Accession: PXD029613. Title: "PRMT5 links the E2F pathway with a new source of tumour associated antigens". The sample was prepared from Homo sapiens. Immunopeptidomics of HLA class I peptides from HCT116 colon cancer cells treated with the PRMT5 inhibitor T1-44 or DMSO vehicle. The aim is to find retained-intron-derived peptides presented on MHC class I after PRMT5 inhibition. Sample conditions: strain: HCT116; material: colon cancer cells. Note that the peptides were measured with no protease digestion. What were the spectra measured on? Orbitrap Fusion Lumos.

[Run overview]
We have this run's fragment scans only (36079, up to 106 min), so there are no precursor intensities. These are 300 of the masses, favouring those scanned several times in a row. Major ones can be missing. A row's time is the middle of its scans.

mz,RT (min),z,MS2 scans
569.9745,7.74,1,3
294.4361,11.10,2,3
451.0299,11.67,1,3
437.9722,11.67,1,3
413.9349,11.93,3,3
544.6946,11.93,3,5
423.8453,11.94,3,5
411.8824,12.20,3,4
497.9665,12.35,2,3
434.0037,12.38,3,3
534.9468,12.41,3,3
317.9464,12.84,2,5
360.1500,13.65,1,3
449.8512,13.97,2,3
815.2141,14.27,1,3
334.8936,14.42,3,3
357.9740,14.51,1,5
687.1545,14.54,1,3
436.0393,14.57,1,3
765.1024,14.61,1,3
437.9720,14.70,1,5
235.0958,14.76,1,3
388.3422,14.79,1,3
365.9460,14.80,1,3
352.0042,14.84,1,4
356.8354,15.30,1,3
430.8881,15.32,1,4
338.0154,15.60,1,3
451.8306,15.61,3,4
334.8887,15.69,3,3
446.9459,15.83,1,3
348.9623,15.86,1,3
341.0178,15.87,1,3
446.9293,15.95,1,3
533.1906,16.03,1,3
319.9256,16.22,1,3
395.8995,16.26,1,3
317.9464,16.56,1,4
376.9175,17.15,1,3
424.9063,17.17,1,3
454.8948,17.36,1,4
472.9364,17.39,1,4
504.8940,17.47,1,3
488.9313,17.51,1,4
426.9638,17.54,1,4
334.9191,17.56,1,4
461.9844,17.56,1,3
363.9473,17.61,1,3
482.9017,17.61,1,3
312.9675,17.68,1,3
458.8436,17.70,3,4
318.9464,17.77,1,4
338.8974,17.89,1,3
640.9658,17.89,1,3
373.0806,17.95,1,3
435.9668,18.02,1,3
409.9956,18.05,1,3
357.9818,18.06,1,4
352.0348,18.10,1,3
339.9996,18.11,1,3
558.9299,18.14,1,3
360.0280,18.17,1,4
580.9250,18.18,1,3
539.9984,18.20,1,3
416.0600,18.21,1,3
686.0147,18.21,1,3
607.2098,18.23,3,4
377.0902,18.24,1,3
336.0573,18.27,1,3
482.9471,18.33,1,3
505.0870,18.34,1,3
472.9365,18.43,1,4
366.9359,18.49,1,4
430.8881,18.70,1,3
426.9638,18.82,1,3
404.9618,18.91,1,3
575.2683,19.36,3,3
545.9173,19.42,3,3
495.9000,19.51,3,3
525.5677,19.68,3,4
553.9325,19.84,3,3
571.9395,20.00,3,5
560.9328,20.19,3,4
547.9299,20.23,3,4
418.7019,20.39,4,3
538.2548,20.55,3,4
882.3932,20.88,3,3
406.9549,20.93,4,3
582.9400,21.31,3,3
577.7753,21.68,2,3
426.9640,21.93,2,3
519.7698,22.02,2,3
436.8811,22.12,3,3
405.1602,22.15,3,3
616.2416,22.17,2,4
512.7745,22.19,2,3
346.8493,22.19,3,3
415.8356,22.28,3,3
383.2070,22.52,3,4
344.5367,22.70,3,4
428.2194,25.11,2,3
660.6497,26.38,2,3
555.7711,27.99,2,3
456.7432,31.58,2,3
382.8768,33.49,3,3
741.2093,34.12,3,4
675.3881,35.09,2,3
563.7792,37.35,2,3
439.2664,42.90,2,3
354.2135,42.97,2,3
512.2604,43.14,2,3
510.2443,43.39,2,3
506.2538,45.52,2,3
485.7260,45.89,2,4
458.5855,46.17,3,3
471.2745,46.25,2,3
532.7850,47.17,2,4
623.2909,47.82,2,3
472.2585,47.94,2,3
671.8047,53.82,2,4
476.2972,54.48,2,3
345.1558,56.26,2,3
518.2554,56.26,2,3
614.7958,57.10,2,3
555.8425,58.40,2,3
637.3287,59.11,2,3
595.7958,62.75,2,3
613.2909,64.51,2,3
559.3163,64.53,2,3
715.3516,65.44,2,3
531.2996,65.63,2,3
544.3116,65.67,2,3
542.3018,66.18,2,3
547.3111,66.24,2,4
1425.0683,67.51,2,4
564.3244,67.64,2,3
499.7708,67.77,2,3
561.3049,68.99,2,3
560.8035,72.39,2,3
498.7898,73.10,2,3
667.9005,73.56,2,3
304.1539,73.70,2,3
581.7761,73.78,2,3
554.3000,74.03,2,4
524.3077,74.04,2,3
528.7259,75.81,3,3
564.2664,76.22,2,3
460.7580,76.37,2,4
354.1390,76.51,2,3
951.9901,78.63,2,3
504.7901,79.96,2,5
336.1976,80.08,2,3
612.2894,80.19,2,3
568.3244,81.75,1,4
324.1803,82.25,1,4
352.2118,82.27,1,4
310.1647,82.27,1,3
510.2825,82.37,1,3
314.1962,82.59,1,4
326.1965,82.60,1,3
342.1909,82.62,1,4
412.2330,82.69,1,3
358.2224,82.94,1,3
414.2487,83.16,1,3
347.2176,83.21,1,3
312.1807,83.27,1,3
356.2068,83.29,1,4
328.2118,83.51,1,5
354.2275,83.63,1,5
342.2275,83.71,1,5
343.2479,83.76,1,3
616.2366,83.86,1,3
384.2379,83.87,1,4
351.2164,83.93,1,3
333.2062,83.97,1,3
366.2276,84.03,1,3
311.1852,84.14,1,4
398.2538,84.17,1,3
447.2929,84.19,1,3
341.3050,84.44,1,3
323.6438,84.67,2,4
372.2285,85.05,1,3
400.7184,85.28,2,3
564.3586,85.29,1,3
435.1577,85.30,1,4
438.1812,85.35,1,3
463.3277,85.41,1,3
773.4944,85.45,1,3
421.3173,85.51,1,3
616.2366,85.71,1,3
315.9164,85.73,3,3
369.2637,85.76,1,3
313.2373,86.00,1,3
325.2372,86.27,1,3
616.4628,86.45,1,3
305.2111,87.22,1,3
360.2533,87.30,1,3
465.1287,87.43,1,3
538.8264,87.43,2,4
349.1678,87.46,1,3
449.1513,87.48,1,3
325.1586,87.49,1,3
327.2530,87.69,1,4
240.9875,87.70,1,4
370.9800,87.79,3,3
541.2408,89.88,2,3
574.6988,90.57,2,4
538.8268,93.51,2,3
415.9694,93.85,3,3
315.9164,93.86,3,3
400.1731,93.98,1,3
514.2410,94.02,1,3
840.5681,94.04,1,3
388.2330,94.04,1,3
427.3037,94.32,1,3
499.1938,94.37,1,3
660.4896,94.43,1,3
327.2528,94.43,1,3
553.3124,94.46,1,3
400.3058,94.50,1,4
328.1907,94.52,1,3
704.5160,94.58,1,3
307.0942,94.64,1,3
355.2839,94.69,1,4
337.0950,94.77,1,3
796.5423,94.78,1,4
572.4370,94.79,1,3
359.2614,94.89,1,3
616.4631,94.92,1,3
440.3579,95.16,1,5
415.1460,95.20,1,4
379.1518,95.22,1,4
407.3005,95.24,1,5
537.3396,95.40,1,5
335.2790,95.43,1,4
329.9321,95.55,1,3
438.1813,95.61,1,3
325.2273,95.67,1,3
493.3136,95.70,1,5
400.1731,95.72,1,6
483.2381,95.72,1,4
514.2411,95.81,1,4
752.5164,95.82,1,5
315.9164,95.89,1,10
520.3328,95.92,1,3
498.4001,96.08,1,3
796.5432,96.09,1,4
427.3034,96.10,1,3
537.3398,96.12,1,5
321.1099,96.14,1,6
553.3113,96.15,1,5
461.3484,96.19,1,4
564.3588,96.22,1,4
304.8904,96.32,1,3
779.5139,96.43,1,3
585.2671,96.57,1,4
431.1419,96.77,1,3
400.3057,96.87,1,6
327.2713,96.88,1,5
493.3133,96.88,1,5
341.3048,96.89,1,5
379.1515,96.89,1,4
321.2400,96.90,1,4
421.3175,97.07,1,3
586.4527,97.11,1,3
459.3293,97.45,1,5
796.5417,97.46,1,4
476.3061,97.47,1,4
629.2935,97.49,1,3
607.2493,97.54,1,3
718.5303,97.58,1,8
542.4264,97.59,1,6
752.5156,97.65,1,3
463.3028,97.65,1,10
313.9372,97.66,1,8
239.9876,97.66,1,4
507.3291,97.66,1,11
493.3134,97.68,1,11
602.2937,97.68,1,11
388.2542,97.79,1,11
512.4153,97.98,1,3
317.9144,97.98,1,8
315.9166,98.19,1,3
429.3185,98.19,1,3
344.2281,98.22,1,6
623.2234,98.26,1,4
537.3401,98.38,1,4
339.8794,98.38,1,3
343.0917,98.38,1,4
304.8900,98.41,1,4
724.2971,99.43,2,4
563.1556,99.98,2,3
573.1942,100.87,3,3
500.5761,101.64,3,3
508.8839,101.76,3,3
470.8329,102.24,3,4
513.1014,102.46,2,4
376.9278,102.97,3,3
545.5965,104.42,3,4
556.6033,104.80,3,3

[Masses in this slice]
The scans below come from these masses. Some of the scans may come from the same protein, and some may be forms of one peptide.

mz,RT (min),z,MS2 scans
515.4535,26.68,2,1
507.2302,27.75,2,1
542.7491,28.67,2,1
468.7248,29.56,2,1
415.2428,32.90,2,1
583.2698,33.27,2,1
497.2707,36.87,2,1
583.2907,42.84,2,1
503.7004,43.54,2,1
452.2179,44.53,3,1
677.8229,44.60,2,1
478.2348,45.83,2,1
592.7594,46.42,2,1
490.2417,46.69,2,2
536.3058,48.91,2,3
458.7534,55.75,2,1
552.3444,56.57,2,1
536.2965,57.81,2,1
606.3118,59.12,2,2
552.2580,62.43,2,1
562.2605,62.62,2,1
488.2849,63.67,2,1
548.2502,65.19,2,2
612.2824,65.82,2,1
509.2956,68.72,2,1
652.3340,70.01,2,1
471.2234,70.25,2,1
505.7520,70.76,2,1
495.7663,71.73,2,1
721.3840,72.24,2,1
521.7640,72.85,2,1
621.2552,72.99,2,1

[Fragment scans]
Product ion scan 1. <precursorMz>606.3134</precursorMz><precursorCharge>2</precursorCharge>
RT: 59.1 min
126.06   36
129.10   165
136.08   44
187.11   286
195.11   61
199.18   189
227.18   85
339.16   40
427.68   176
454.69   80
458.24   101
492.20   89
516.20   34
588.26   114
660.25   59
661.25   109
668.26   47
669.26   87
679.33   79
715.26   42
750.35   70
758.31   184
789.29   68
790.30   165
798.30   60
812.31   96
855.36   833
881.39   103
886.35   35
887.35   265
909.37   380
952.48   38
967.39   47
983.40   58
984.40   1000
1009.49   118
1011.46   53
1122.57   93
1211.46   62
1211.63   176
Putative peptide: KMFEVDMKIA
Confidence: 0.90
Lower-ranked matches: nothing close
Source protein: Poly(A) polymerase alpha (PAPOLA, P51003)
Assignments: 750.35 [b6], 881.39 [b7], 952.48 [y8], 1009.49 [b8], 1122.57 [b9]

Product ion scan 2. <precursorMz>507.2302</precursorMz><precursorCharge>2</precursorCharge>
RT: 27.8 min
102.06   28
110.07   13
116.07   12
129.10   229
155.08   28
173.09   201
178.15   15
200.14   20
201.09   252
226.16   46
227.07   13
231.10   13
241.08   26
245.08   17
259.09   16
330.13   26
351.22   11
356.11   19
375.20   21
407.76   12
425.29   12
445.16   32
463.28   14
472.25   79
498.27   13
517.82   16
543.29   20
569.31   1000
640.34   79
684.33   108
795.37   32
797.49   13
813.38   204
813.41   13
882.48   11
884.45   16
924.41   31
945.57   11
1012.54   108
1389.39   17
Putative peptide: AEEDPPREA
Confidence: 0.99
Lower-ranked matches: nothing close
Source protein: SH3 domain-binding protein 2 (SH3BP2, P78314)
Assignments: 102.06 [Imm-E], 173.09 [a2], 201.09 [b2], 227.07 [ED-H2O internal], 231.10 [EE-CO internal], 241.08 [EE-H2O internal], 245.08 [ED internal], 259.09 [EE internal], 330.13 [b3], 351.22 [PPR internal], 375.20 [y3], 445.16 [b4], 472.25 [y4], 569.31 [y5], 684.33 [y6], 795.37 [b7], 813.38 [y7], 924.41 [b8]

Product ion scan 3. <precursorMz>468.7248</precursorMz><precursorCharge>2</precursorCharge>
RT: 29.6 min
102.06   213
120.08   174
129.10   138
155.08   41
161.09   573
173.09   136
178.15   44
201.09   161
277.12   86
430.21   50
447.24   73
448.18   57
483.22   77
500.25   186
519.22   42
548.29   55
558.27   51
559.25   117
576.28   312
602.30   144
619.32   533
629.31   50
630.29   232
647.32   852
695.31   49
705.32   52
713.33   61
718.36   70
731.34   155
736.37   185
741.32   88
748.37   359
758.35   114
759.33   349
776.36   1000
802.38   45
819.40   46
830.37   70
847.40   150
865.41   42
Putative peptide: AEKGNFEAA
Confidence: 0.99
Lower-ranked matches: nothing close
Source protein: Cyclin-F (CCNF, P41002)
Assignments: 102.06 [Imm-E], 120.08 [Imm-F], 161.09 [y2], 173.09 [a2], 201.09 [b2], 277.12 [FE internal], 447.24 [KGNF internal], 448.18 [GNFE internal], 483.22 [b5-NH3], 500.25 [b5], 619.32 [a6], 629.31 [b6-H2O], 630.29 [b6-NH3], 647.32 [b6], 718.36 [y7-H2O], 736.37 [y7], 748.37 [a7], 758.35 [b7-H2O], 759.33 [b7-NH3], 776.36 [b7], 819.40 [a8], 830.37 [b8-NH3], 847.40 [b8], 865.41 [y8]

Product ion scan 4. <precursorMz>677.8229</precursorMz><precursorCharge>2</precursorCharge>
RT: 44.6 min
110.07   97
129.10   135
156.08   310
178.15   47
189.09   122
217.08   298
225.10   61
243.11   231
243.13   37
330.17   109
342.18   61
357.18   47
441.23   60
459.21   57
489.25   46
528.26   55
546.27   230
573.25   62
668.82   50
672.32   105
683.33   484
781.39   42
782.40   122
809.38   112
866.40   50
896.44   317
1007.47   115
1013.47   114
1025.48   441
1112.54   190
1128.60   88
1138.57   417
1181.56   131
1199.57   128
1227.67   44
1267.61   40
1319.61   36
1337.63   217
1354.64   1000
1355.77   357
Putative peptide: SEIENVHGFVSH
Confidence: 0.99
Lower-ranked matches: nothing close
Source protein: Disks large homolog 1 (DLG1, Q12959)
Assignments: 110.07 [Imm-H], 156.08 [y1], 189.09 [a2], 217.08 [b2], 225.10 [y2-H2O], 243.11 [y2], 243.13 [EI internal], 330.17 [b3], 342.18 [y3], 357.18 [IEN internal], 441.23 [VHGF internal], 459.21 [b4], 489.25 [y4], 528.26 [y5-H2O], 546.27 [y5], 573.25 [b5], 668.82 [prec-H2O^2], 672.32 [b6], 683.33 [y6], 781.39 [a7], 782.40 [y7], 809.38 [b7], 866.40 [b8], 896.44 [y8], 1007.47 [y9-H2O], 1013.47 [b9], 1025.48 [y9], 1112.54 [b10], 1138.57 [y10], 1181.56 [b11-H2O], 1199.57 [b11], 1267.61 [y11], 1354.64 [prec]

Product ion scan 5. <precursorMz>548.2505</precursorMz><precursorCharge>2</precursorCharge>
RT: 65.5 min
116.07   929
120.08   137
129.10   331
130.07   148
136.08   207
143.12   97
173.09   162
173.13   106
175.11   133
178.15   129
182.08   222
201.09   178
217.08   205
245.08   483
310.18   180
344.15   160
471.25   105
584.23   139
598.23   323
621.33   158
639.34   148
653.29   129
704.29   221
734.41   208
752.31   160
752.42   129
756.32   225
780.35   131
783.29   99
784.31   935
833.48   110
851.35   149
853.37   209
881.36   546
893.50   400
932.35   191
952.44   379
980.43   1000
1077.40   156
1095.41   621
Putative peptide: AEEMHWPVP
Confidence: 0.98
Lower-ranked matches: nothing close
Source protein: SH3 domain-binding protein 2 (SH3BP2, P78314)
Assignments: 116.07 [y1], 173.09 [a2], 201.09 [b2], 584.23 [EMHW internal], 598.23 [b5], 756.32 [a6], 784.31 [b6], 853.37 [a7], 881.36 [b7], 952.44 [a8], 980.43 [b8]

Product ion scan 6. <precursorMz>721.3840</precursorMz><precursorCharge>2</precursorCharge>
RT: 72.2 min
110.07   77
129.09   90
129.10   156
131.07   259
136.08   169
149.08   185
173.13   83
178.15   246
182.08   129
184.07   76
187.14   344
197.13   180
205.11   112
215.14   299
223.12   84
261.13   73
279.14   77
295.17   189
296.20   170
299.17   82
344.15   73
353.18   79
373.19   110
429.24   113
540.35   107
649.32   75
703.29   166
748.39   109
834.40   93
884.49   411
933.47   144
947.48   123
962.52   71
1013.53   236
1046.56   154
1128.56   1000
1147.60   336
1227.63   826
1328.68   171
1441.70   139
Putative peptide: LTVDEYKIGQLY
Confidence: 0.99
Lower-ranked matches: nothing close
Source protein: Cytoplasmic phosphatidylinositol transfer protein 1 (PITPNC1, Q9UKF7)
Assignments: 136.08 [Imm-Y], 182.08 [y1], 187.14 [a2], 197.13 [b2-H2O], 215.14 [b2], 295.17 [y2], 296.20 [b3-H2O], 299.17 [IGQ internal], 344.15 [VDE internal], 429.24 [b4], 884.49 [y7], 962.52 [b8], 1013.53 [y8], 1128.56 [y9], 1147.60 [b10], 1227.63 [y10], 1328.68 [y11]

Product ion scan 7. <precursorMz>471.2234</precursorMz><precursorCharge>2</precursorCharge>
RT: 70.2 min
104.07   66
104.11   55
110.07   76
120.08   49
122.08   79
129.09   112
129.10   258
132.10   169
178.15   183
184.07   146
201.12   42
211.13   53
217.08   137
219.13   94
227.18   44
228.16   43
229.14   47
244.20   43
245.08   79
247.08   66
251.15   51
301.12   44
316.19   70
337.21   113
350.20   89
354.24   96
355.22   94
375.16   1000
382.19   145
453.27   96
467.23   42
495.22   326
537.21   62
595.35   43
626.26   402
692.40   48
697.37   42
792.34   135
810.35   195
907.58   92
Putative peptide: DELHMPSL
Confidence: 0.99
Lower-ranked matches: nothing close
Source protein: TIP41-like protein (TIPRL, O75663)
Assignments: 110.07 [Imm-H], 132.10 [y1], 201.12 [y2-H2O], 217.08 [a2], 219.13 [y2], 245.08 [b2], 316.19 [y3], 382.19 [LHM internal], 467.23 [a4], 495.22 [b4], 626.26 [b5], 697.37 [y6], 792.34 [b7-H2O], 810.35 [b7]

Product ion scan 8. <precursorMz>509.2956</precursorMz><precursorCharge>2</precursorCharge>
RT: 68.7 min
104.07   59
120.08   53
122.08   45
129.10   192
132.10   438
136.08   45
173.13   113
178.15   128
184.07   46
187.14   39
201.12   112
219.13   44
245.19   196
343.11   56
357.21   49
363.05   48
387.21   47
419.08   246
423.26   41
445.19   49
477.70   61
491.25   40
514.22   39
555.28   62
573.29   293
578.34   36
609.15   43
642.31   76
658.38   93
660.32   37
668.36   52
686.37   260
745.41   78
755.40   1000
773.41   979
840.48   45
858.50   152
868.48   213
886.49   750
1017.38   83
Putative peptide: KLDTDISLI
Confidence: 0.99
Lower-ranked matches: nothing close
Source protein: Negative elongation factor C/D (NELFCD, Q8IXH7)
Assignments: 132.10 [y1], 173.13 [IS-CO internal], 201.12 [IS internal], 245.19 [y2], 357.21 [b3], 387.21 [b7^2], 445.19 [LDTD internal], 555.28 [b5-H2O], 573.29 [b5], 658.38 [a6], 668.36 [b6-H2O], 686.37 [b6], 745.41 [a7], 755.40 [b7-H2O], 773.41 [b7], 858.50 [a8], 868.48 [b8-H2O], 886.49 [b8]

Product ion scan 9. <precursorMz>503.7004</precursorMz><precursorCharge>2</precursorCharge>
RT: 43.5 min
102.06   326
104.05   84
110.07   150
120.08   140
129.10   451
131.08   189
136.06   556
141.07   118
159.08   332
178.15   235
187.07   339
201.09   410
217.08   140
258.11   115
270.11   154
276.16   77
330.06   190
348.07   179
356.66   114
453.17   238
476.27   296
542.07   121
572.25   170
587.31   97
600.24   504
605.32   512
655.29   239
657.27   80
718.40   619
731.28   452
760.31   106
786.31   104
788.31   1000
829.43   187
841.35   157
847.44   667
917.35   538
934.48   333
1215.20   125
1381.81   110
Putative peptide: AEHDFMGEA
Confidence: 0.99
Lower-ranked matches: nothing close
Source protein: Calmodulin-regulated spectrin-associated protein 1 (CAMSAP1, Q5T5Y3)
Assignments: 102.06 [Imm-E], 104.05 [Imm-M], 110.07 [Imm-H], 120.08 [Imm-F], 201.09 [b2], 258.11 [y3-H2O], 453.17 [b4], 572.25 [a5], 600.24 [b5], 731.28 [b6], 760.31 [a7], 788.31 [b7], 917.35 [b8]

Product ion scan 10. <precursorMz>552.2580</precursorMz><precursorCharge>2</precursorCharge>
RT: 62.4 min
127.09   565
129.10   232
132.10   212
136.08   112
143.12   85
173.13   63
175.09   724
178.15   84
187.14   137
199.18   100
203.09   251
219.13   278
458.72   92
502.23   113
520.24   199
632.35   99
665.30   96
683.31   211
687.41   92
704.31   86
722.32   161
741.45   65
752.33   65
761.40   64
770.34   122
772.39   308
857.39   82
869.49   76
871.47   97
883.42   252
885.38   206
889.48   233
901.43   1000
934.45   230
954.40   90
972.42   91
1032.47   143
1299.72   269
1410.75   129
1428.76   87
Putative peptide: AMEDKFYSL
Confidence: 0.99
Lower-ranked matches: nothing close
Source protein: E3 ubiquitin-protein ligase DZIP3 (DZIP3, Q86Y13)
Assignments: 132.10 [y1], 136.08 [Imm-Y], 175.09 [a2], 203.09 [b2], 219.13 [y2], 520.24 [EDKF internal], 704.31 [b6-H2O], 722.32 [b6], 772.39 [y6], 857.39 [a7], 883.42 [y7-H2O], 885.38 [b7], 901.43 [y7], 954.40 [b8-H2O], 972.42 [b8], 1032.47 [y8]

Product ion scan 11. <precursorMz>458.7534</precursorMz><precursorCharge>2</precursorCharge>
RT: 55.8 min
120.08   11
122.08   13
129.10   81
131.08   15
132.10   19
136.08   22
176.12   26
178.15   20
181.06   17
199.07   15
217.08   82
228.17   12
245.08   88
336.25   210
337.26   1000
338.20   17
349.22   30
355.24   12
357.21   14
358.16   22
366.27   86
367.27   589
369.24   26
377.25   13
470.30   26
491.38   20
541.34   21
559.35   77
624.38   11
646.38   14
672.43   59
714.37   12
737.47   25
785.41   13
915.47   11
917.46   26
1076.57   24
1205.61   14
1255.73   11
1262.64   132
Putative peptide: DELVKEAL
Confidence: 0.80
Lower-ranked matches: none of these, probability 0.20
Source protein: Vacuolar protein sorting-associated protein 52 homolog (VPS52, Q8N1B4), if the peptide is right
Assignments: 132.10 [y1], 217.08 [a2], 245.08 [b2], 358.16 [b3], 541.34 [y5-H2O], 559.35 [y5], 672.43 [y6], 714.37 [b6], 785.41 [b7]

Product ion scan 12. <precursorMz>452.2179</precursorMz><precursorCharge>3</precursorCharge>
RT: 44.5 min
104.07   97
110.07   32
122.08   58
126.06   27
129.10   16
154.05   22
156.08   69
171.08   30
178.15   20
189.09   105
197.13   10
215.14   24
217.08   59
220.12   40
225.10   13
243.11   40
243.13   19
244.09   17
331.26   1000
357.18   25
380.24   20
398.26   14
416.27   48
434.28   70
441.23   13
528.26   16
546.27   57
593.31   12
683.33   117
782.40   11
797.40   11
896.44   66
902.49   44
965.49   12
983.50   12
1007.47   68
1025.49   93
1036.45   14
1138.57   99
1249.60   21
The same neutral mass as scan 4, in a different charge state and at about the same time. The peaks in common include scan 4's y1, y2, y5, y6, y7, y8, y9 and y10.
Putative peptide: SEIENVHGFVSH
Confidence: 0.99
Lower-ranked matches: nothing close
Source protein: Disks large homolog 1 (DLG1, Q12959)
Assignments: 110.07 [Imm-H], 156.08 [y1], 189.09 [a2], 217.08 [b2], 225.10 [y2-H2O], 243.11 [y2], 357.18 [IEN internal], 441.23 [VHGF internal], 528.26 [y5-H2O], 546.27 [y5], 683.33 [y6], 782.40 [y7], 896.44 [y8], 1007.47 [y9-H2O], 1025.49 [y9], 1138.57 [y10], 1249.60 [y11-H2O]

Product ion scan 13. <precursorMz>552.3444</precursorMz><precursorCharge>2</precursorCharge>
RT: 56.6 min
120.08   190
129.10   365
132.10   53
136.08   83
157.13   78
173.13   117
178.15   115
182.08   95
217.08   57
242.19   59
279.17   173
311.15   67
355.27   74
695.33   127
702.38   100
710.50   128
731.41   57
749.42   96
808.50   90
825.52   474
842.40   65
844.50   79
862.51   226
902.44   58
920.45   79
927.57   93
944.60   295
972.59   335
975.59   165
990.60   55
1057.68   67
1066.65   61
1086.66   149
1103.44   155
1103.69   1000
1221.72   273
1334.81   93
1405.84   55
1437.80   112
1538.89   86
Putative peptide: KLLKQVDFL
Confidence: 0.99
Lower-ranked matches: nothing close
Source protein: U3 small nucleolar ribonucleoprotein protein IMP3 (IMP3, Q9NV31)
Assignments: 120.08 [Imm-F], 132.10 [y1], 242.19 [b2], 279.17 [y2], 355.27 [b3], 710.50 [b6], 731.41 [y6-H2O], 749.42 [y6], 808.50 [b7-NH3], 825.52 [b7], 844.50 [y7-H2O], 862.51 [y7], 944.60 [a8], 972.59 [b8], 975.59 [y8], 1103.69 [prec]

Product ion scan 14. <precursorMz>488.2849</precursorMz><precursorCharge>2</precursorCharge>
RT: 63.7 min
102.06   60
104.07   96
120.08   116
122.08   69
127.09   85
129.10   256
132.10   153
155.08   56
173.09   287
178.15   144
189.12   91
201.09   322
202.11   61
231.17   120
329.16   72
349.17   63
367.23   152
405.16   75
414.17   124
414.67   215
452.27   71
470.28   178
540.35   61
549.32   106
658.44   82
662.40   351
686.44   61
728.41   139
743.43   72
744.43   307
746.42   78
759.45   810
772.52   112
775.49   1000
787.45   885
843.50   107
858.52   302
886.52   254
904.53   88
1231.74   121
Putative peptide: AELLRGFVA
Confidence: 0.99
Lower-ranked matches: nothing close
Source protein: Max dimerization protein 3 (MXD3, Q9BW11)
Assignments: 102.06 [Imm-E], 120.08 [Imm-F], 173.09 [a2], 189.12 [y2], 201.09 [b2], 549.32 [y5], 662.40 [y6], 759.45 [a7], 775.49 [y7], 787.45 [b7], 858.52 [a8], 886.52 [b8], 904.53 [y8]

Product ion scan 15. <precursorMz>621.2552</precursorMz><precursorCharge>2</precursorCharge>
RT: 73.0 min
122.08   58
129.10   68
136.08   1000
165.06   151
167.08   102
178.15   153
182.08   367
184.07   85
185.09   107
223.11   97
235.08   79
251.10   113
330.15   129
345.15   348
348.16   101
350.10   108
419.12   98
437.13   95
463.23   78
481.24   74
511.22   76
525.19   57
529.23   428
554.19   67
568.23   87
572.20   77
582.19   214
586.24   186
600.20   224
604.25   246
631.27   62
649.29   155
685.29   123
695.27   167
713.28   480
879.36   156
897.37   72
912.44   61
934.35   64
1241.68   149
Putative peptide: M(ox)SDSYLPSYY
Confidence: 0.99
Lower-ranked matches: nothing close
Source protein: YTH domain-containing family protein 2 (YTHDF2, Q9Y5A9)
Assignments: 136.08 [Imm-Y], 167.08 [PS-H2O internal], 182.08 [y1], 185.09 [PS internal], 223.11 [SY-CO internal], 235.08 [b2], 251.10 [SY internal], 330.15 [PSY-H2O internal], 345.15 [y2], 348.16 [PSY internal], 350.10 [b3], 419.12 [b4-H2O], 437.13 [b4], 511.22 [y4-H2O], 529.23 [y4], 572.20 [a5], 582.19 [b5-H2O], 600.20 [b5], 649.29 [b6-CH4SO], 685.29 [a6], 695.27 [b6-H2O], 713.28 [b6], 879.36 [b8-H2O], 897.37 [b8]

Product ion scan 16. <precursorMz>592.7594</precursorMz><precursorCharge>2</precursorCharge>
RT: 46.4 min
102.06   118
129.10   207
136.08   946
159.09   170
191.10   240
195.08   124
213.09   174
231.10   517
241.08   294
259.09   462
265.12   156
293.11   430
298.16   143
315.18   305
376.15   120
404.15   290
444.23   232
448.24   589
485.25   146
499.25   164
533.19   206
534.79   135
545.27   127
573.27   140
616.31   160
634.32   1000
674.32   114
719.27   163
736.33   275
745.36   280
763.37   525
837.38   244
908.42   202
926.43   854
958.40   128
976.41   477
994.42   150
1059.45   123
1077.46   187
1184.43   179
Putative peptide: EEYEWKETA
Confidence: 0.99
Lower-ranked matches: nothing close
Source protein: Sodium bicarbonate cotransporter 3 (SLC4A7, Q9Y6M7)
Assignments: 102.06 [a1], 136.08 [Imm-Y], 159.09 [Imm-W], 191.10 [y2], 231.10 [a2], 241.08 [b2-H2O], 259.09 [b2], 265.12 [EY-CO internal], 293.11 [EY internal], 315.18 [WK internal], 404.15 [b3-H2O], 444.23 [EWK internal], 448.24 [y4], 533.19 [b4-H2O], 545.27 [WKET internal], 573.27 [EWKE internal], 616.31 [y5-H2O], 634.32 [y5], 719.27 [b5-H2O], 745.36 [y6-H2O], 763.37 [y6], 908.42 [y7-H2O], 926.43 [y7], 976.41 [b7-H2O], 994.42 [b7], 1077.46 [b8-H2O]

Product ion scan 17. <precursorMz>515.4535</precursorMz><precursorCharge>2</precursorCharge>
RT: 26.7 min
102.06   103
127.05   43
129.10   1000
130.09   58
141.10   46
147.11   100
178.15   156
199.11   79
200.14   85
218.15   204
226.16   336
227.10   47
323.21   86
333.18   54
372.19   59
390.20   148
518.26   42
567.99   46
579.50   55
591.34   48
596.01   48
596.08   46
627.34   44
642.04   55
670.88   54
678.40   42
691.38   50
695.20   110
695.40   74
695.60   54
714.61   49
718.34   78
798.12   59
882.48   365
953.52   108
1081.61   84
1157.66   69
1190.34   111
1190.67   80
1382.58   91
Putative peptide: no confident match

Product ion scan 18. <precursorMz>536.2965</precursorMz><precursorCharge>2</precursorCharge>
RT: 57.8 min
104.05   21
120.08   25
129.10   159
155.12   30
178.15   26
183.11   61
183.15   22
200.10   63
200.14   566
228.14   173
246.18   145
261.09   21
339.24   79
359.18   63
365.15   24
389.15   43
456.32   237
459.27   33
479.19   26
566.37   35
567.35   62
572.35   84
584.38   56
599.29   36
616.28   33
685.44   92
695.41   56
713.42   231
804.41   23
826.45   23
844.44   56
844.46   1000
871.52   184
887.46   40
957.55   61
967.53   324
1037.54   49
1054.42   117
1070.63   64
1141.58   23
Putative peptide: NLMEQPIKV
Confidence: 0.99
Lower-ranked matches: nothing close
Source protein: Junction plakoglobin (JUP, P14923)
Assignments: 104.05 [Imm-M], 200.14 [a2], 228.14 [b2], 246.18 [y2], 261.09 [ME internal], 339.24 [PIK internal], 359.18 [b3], 389.15 [MEQ internal], 456.32 [y4], 567.35 [y5-NH3], 584.38 [y5], 616.28 [b5], 695.41 [y6-H2O], 713.42 [y6], 826.45 [y7-H2O], 844.46 [y7], 957.55 [y8]

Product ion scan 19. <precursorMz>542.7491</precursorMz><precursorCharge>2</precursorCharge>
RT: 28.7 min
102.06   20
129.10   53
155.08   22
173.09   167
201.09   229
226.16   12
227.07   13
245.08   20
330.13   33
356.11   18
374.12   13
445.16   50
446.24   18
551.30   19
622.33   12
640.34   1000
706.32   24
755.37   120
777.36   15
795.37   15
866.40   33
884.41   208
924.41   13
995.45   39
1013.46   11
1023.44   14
Against scan 2, the neutral mass is about 71.04 Da heavier. Shared peaks include that scan's b2, b3, b4, b7 and b8. Moved by the same mass: that scan's y3 to 446.24 (y4 here), y5 to 640.34 (y6 here), y6 to 755.37 (y7 here), y7 to 884.41 (y8 here).
Putative peptide: AEEDPPREAA
Confidence: 0.99
Lower-ranked matches: nothing close
Source protein: SH3 domain-binding protein 2 (SH3BP2, P78314)
Assignments: 102.06 [Imm-E], 173.09 [a2], 201.09 [b2], 227.07 [ED-H2O internal], 245.08 [ED internal], 330.13 [b3], 356.11 [EED-H2O internal], 374.12 [EED internal], 445.16 [b4], 446.24 [y4], 551.30 [PPREA internal], 622.33 [y6-H2O], 640.34 [y6], 755.37 [y7], 777.36 [b7-H2O], 795.37 [b7], 866.40 [y8-H2O], 884.41 [y8], 924.41 [b8], 995.45 [b9], 1013.46 [y9]

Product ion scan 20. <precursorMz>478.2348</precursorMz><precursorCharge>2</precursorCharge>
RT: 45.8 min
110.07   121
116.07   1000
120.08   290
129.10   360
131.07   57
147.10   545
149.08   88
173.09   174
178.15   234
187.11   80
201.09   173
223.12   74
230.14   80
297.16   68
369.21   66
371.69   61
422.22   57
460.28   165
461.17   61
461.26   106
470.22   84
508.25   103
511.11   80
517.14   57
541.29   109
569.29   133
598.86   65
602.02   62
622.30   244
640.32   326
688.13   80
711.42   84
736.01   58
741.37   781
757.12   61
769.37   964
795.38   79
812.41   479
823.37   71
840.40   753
Putative peptide: AEGIHNFAP
Confidence: 0.99
Lower-ranked matches: nothing close
Source protein: Dual E2 ubiquitin-conjugating enzyme/E3 ubiquitin-protein ligase BIRC6 (BIRC6, Q9NR09)
Assignments: 110.07 [Imm-H], 116.07 [y1], 120.08 [Imm-F], 173.09 [a2], 187.11 [y2], 201.09 [b2], 422.22 [GIHN internal], 470.22 [HNFA internal], 508.25 [b5], 622.30 [b6], 741.37 [a7], 769.37 [b7], 812.41 [a8], 823.37 [b8-NH3], 840.40 [b8]

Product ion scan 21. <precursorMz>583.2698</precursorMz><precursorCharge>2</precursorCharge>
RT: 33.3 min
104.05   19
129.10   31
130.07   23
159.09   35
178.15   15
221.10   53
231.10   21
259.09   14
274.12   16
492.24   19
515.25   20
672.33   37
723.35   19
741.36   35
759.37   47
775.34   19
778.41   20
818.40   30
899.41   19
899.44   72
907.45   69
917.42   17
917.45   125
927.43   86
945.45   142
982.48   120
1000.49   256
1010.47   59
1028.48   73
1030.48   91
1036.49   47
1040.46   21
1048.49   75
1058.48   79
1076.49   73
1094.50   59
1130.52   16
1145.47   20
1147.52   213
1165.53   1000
Putative peptide: EEERKSWMA
Confidence: 0.99
Lower-ranked matches: nothing close
Source protein: SH3 domain-binding protein 2 (SH3BP2, P78314)
Assignments: 104.05 [Imm-M], 159.09 [Imm-W], 221.10 [y2], 231.10 [a2], 259.09 [b2], 672.33 [b5], 741.36 [b6-H2O], 759.37 [b6], 778.41 [y6], 907.45 [y7], 917.45 [a7], 927.43 [b7-H2O], 945.45 [b7], 1036.49 [y8], 1048.49 [a8], 1058.48 [b8-H2O], 1076.49 [b8], 1165.53 [prec]

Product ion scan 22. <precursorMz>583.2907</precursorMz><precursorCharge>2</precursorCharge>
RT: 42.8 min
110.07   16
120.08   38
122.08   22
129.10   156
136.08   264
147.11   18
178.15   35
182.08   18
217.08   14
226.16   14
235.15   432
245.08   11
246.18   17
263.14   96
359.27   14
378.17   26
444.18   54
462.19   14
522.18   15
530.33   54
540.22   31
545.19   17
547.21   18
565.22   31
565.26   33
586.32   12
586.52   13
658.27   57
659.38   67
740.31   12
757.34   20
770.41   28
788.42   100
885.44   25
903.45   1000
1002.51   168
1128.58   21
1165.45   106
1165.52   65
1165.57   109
Putative peptide: YVDEEGNLVK
Confidence: 0.99
Lower-ranked matches: nothing close
Source protein: UDP-N-acetylhexosamine pyrophosphorylase-like protein 1 (UAP1L1, Q3KQV9)
Assignments: 129.10 [y1-H2O], 136.08 [Imm-Y], 147.11 [y1], 217.08 [DE-CO internal], 235.15 [a2], 245.08 [DE internal], 246.18 [y2], 263.14 [b2], 359.27 [y3], 378.17 [b3], 530.33 [y5], 659.38 [y6], 770.41 [y7-H2O], 788.42 [y7], 885.44 [y8-H2O], 903.45 [y8], 1002.51 [y9], 1165.57 [prec]

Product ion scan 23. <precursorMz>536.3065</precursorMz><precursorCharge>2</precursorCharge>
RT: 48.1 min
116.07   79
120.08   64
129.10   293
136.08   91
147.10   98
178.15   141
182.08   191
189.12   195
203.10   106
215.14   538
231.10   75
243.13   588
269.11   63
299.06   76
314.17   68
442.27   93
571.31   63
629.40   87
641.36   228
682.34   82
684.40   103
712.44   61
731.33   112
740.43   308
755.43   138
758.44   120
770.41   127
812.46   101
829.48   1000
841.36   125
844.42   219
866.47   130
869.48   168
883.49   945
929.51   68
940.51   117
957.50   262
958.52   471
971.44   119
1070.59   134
Putative peptide: IEAEKIAQVA
Confidence: 0.99
Lower-ranked matches: nothing close
Source protein: Erlin-1 (ERLIN1, O75477)
Assignments: 189.12 [y2], 215.14 [a2], 243.13 [b2], 314.17 [b3], 442.27 [AEKI internal], 571.31 [b5], 629.40 [y6], 684.40 [b6], 740.43 [y7-H2O], 755.43 [b7], 758.44 [y7], 812.46 [y8-NH3], 829.48 [y8], 866.47 [b8-NH3], 883.49 [b8], 940.51 [y9-H2O], 958.52 [y9]

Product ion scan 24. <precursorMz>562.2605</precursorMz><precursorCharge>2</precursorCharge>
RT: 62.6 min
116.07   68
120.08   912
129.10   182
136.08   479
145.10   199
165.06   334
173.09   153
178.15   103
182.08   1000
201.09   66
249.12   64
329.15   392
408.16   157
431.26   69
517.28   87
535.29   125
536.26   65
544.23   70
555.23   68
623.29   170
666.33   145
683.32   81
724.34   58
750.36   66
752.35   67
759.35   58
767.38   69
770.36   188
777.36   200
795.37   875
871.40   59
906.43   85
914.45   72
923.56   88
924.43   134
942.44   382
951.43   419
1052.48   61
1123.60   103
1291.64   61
Putative peptide: ATSKFMEFY
Confidence: 0.99
Lower-ranked matches: nothing close
Source protein: Endothelin-1 receptor (EDNRA, P25101)
Assignments: 120.08 [Imm-F], 136.08 [Imm-Y], 145.10 [a2], 173.09 [b2], 182.08 [y1], 329.15 [y2], 408.16 [FME internal], 517.28 [b5-H2O], 535.29 [b5], 536.26 [KFME internal], 555.23 [FMEF internal], 666.33 [b6], 767.38 [a7], 777.36 [b7-H2O], 795.37 [b7], 914.45 [a8], 924.43 [b8-H2O], 942.44 [b8], 951.43 [y7], 1052.48 [y8]

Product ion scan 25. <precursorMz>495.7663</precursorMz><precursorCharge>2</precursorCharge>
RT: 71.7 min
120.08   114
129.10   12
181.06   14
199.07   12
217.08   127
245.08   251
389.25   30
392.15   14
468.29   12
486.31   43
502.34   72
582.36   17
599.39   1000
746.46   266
Putative peptide: DEFPLTRL
Confidence: 0.95
Lower-ranked matches: nothing close
Source protein: Voltage-gated potassium channel regulatory subunit KCNG1 (KCNG1, Q9UIX4)
Assignments: 120.08 [Imm-F], 217.08 [a2], 245.08 [b2], 389.25 [y3], 392.15 [b3], 468.29 [PLTR internal], 502.34 [y4], 582.36 [y5-NH3], 599.39 [y5], 746.46 [y6]

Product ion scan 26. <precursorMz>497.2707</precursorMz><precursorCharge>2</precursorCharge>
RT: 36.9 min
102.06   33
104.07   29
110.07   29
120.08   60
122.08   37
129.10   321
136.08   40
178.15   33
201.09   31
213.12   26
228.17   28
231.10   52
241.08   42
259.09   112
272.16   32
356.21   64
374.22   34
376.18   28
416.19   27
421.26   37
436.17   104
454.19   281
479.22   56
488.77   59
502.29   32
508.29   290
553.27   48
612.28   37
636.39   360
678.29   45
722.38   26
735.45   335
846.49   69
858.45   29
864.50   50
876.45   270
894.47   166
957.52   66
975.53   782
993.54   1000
Putative peptide: EEVKSFRV
Confidence: 0.99
Lower-ranked matches: nothing close
Source protein: Ethanolamine kinase 1 (ETNK1, Q9HBU6)
Assignments: 102.06 [a1], 120.08 [Imm-F], 231.10 [a2], 241.08 [b2-H2O], 259.09 [b2], 421.26 [y3], 508.29 [y4], 636.39 [y5], 735.45 [y6], 846.49 [y7-H2O], 858.45 [b7-H2O], 864.50 [y7], 993.54 [prec]

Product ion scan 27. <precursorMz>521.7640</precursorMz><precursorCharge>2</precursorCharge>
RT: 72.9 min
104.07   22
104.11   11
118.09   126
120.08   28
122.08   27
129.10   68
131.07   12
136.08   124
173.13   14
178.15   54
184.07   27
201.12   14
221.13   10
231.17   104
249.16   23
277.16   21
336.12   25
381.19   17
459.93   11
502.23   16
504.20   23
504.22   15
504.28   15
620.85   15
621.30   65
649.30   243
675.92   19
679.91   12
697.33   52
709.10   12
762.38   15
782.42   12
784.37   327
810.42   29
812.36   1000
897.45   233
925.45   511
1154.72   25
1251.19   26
Putative peptide: DERTFYLV
Confidence: 0.99
Lower-ranked matches: nothing close
Source protein: Charged multivesicular body protein 7 (CHMP7, Q8WUX9)
Assignments: 118.09 [y1], 120.08 [Imm-F], 136.08 [Imm-Y], 231.17 [y2], 249.16 [YL-CO internal], 277.16 [YL internal], 502.23 [b4], 621.30 [a5], 649.30 [b5], 784.37 [a6], 812.36 [b6], 897.45 [a7], 925.45 [b7]

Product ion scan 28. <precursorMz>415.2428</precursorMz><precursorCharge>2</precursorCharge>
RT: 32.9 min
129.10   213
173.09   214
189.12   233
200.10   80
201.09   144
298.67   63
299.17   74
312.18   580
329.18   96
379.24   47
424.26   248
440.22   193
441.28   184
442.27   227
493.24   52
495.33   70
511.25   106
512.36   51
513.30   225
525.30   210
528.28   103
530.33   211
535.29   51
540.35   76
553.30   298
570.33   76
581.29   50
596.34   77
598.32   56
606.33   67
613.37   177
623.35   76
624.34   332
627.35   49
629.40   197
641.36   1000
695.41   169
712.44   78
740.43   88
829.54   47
Compared with scan 23, this peptide measures about 242.13 Da lighter. Recurring here: that scan's y2 and y6. Moved by the same mass: that scan's b5 to 329.18 (b3 here), b6 to 442.27 (b4 here), b7 to 513.30 (b5 here), b8 to 641.36 (b6 here).
Putative peptide: AEKIAQVA
Confidence: 0.98
Lower-ranked matches: nothing close
Source protein: Erlin-1 (ERLIN1, O75477)
Assignments: 173.09 [a2], 189.12 [y2], 200.10 [AQ internal], 201.09 [b2], 299.17 [y3-H2O], 312.18 [b6-H2O^2], 329.18 [b3], 424.26 [b4-H2O], 441.28 [KIAQ internal], 442.27 [b4], 513.30 [b5], 613.37 [a6], 623.35 [b6-H2O], 624.34 [b6-NH3], 629.40 [y6], 641.36 [b6], 712.44 [a7], 740.43 [b7]

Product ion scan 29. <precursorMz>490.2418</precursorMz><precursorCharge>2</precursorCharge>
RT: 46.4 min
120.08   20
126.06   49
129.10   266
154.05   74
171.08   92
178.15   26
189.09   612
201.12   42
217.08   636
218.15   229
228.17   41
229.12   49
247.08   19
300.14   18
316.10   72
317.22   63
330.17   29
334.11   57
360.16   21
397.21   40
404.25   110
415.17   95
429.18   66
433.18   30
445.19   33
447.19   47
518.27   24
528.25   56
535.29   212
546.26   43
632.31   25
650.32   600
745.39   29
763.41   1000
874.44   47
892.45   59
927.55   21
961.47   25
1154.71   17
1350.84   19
Putative peptide: SEIDMSVKA
Confidence: 0.99
Lower-ranked matches: nothing close
Source protein: Sodium-dependent phosphate transporter 1 (SLC20A1, Q8WUM9)
Assignments: 189.09 [a2], 201.12 [y2-NH3], 217.08 [b2], 218.15 [y2], 228.17 [VK internal], 229.12 [ID internal], 247.08 [DM internal], 316.10 [DMS-H2O internal], 317.22 [y3], 330.17 [b3], 334.11 [DMS internal], 360.16 [IDM internal], 404.25 [y4], 433.18 [DMSV internal], 445.19 [b4], 447.19 [IDMS internal], 518.27 [y5-NH3], 535.29 [y5], 632.31 [y6-H2O], 650.32 [y6], 745.39 [y7-H2O], 763.41 [y7], 874.44 [y8-H2O], 892.45 [y8]

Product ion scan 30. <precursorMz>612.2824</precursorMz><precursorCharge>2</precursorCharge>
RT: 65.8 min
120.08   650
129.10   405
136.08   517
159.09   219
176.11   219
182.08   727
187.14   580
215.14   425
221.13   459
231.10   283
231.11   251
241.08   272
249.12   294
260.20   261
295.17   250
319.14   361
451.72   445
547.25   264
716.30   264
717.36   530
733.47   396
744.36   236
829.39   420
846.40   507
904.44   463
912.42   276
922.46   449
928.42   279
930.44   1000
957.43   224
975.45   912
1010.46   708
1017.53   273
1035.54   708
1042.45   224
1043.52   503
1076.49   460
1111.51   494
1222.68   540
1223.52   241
Putative peptide: FTEEGLDLHY
Confidence: 0.99
Lower-ranked matches: nothing close
Source protein: Centrosomal protein of 104 kDa (CEP104, O60308)
Assignments: 120.08 [Imm-F], 136.08 [Imm-Y], 182.08 [y1], 221.13 [a2], 231.11 [b2-H2O], 249.12 [b2], 319.14 [y2], 547.25 [y4], 717.36 [y6], 846.40 [y7], 957.43 [y8-H2O], 975.45 [y8], 1076.49 [y9]
Likely also present: LTDDGNKWLY (2+), giving 215.14 [b2], 295.17 [y2], 744.36 [b7], 930.44 [b8], 1010.46 [y8], 1043.52 [b9], 1111.51 [y9]

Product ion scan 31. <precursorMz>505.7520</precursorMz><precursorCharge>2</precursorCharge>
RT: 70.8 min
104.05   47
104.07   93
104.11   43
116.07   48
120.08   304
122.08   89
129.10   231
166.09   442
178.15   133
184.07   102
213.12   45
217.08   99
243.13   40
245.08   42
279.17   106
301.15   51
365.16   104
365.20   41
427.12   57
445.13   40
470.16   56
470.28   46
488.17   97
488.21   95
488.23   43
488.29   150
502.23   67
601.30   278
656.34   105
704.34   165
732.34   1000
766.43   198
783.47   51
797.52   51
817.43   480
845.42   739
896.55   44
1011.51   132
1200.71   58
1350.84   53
Putative peptide: DETRVMIF
Confidence: 0.99
Lower-ranked matches: nothing close
Source protein: Fanconi anemia group M protein (FANCM, Q8IYD8)
Assignments: 104.05 [Imm-M], 120.08 [Imm-F], 166.09 [y1], 217.08 [a2], 245.08 [b2], 279.17 [y2], 301.15 [b5^2], 502.23 [b4], 601.30 [b5], 704.34 [a6], 732.34 [b6], 766.43 [y6], 817.43 [a7], 845.42 [b7]

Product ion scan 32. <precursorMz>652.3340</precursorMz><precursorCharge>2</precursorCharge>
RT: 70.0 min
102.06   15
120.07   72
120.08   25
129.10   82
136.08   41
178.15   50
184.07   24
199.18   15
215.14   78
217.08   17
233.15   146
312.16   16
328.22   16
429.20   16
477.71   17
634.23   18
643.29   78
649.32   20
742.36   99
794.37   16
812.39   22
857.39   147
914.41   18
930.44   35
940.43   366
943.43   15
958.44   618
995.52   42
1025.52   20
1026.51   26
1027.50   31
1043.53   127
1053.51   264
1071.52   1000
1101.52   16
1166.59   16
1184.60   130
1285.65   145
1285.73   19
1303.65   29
Putative peptide: KMYGYVDTLLT
Confidence: 0.99
Lower-ranked matches: nothing close
Source protein: General transcription factor 3C polypeptide 3 (GTF3C3, Q9Y5Q9)
Assignments: 102.06 [y1-H2O], 120.07 [y1], 136.08 [Imm-Y], 215.14 [y2-H2O], 217.08 [DT internal], 233.15 [y2], 328.22 [y3-H2O], 429.20 [b7^2], 643.29 [b5], 742.36 [b6], 857.39 [b7], 930.44 [a8], 940.43 [b8-H2O], 958.44 [b8], 1043.53 [a9], 1053.51 [b9-H2O], 1071.52 [b9], 1166.59 [b10-H2O], 1184.60 [b10]

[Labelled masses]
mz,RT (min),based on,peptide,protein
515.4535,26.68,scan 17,unknown,-
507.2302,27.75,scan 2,AEEDPPREA,SH3BP2
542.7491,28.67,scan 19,AEEDPPREAA,SH3BP2
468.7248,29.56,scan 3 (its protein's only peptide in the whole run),AEKGNFEAA,CCNF (rests on one peptide)
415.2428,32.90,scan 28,AEKIAQVA,ERLIN1
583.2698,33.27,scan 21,EEERKSWMA,SH3BP2
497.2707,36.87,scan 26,EEVKSFRV,ETNK1
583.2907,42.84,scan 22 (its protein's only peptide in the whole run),YVDEEGNLVK,UAP1L1 (rests on one peptide)
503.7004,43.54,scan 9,AEHDFMGEA,CAMSAP1
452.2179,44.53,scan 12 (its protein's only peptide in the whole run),SEIENVHGFVSH,DLG1 (rests on one peptide)
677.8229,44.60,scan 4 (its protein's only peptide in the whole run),SEIENVHGFVSH,DLG1 (rests on one peptide)
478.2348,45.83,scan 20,AEGIHNFAP,BIRC6
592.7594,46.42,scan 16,EEYEWKETA,SLC4A7
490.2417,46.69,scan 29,SEIDMSVKA,SLC20A1
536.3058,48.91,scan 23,IEAEKIAQVA,ERLIN1
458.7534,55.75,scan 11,DELVKEAL (uncertain),"VPS52, if the peptide is right"
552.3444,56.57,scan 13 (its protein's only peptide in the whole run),KLLKQVDFL,IMP3 (rests on one peptide)
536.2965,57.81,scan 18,NLMEQPIKV,JUP
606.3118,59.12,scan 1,KMFEVDMKIA,PAPOLA
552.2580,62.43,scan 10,AMEDKFYSL,DZIP3
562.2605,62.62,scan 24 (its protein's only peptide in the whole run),ATSKFMEFY,EDNRA (rests on one peptide)
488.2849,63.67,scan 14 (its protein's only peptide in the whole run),AELLRGFVA,MXD3 (rests on one peptide)
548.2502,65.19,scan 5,AEEMHWPVP,SH3BP2
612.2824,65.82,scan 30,FTEEGLDLHY,CEP104
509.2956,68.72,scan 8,KLDTDISLI,NELFCD
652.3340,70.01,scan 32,KMYGYVDTLLT,GTF3C3
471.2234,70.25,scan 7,DELHMPSL,TIPRL
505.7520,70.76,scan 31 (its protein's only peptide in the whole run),DETRVMIF,FANCM (rests on one peptide)
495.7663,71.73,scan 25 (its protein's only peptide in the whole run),DEFPLTRL,KCNG1 (rests on one peptide)
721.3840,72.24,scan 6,LTVDEYKIGQLY,PITPNC1
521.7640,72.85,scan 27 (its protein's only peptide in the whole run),DERTFYLV,CHMP7 (rests on one peptide)
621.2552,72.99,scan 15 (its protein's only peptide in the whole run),M(ox)SDSYLPSYY,YTHDF2 (rests on one peptide)

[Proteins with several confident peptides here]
- Scans 2, 5, 19 and 21: 4 peptides of SH3 domain-binding protein 2 (SH3BP2, P78314). These scans cover residues 3-11, 115-123 and 363-372 of its 561 residues.
- Scans 23 and 28: 2 peptides of Erlin-1 (ERLIN1, O75477). These scans cover residues 218-227 of its 348 residues.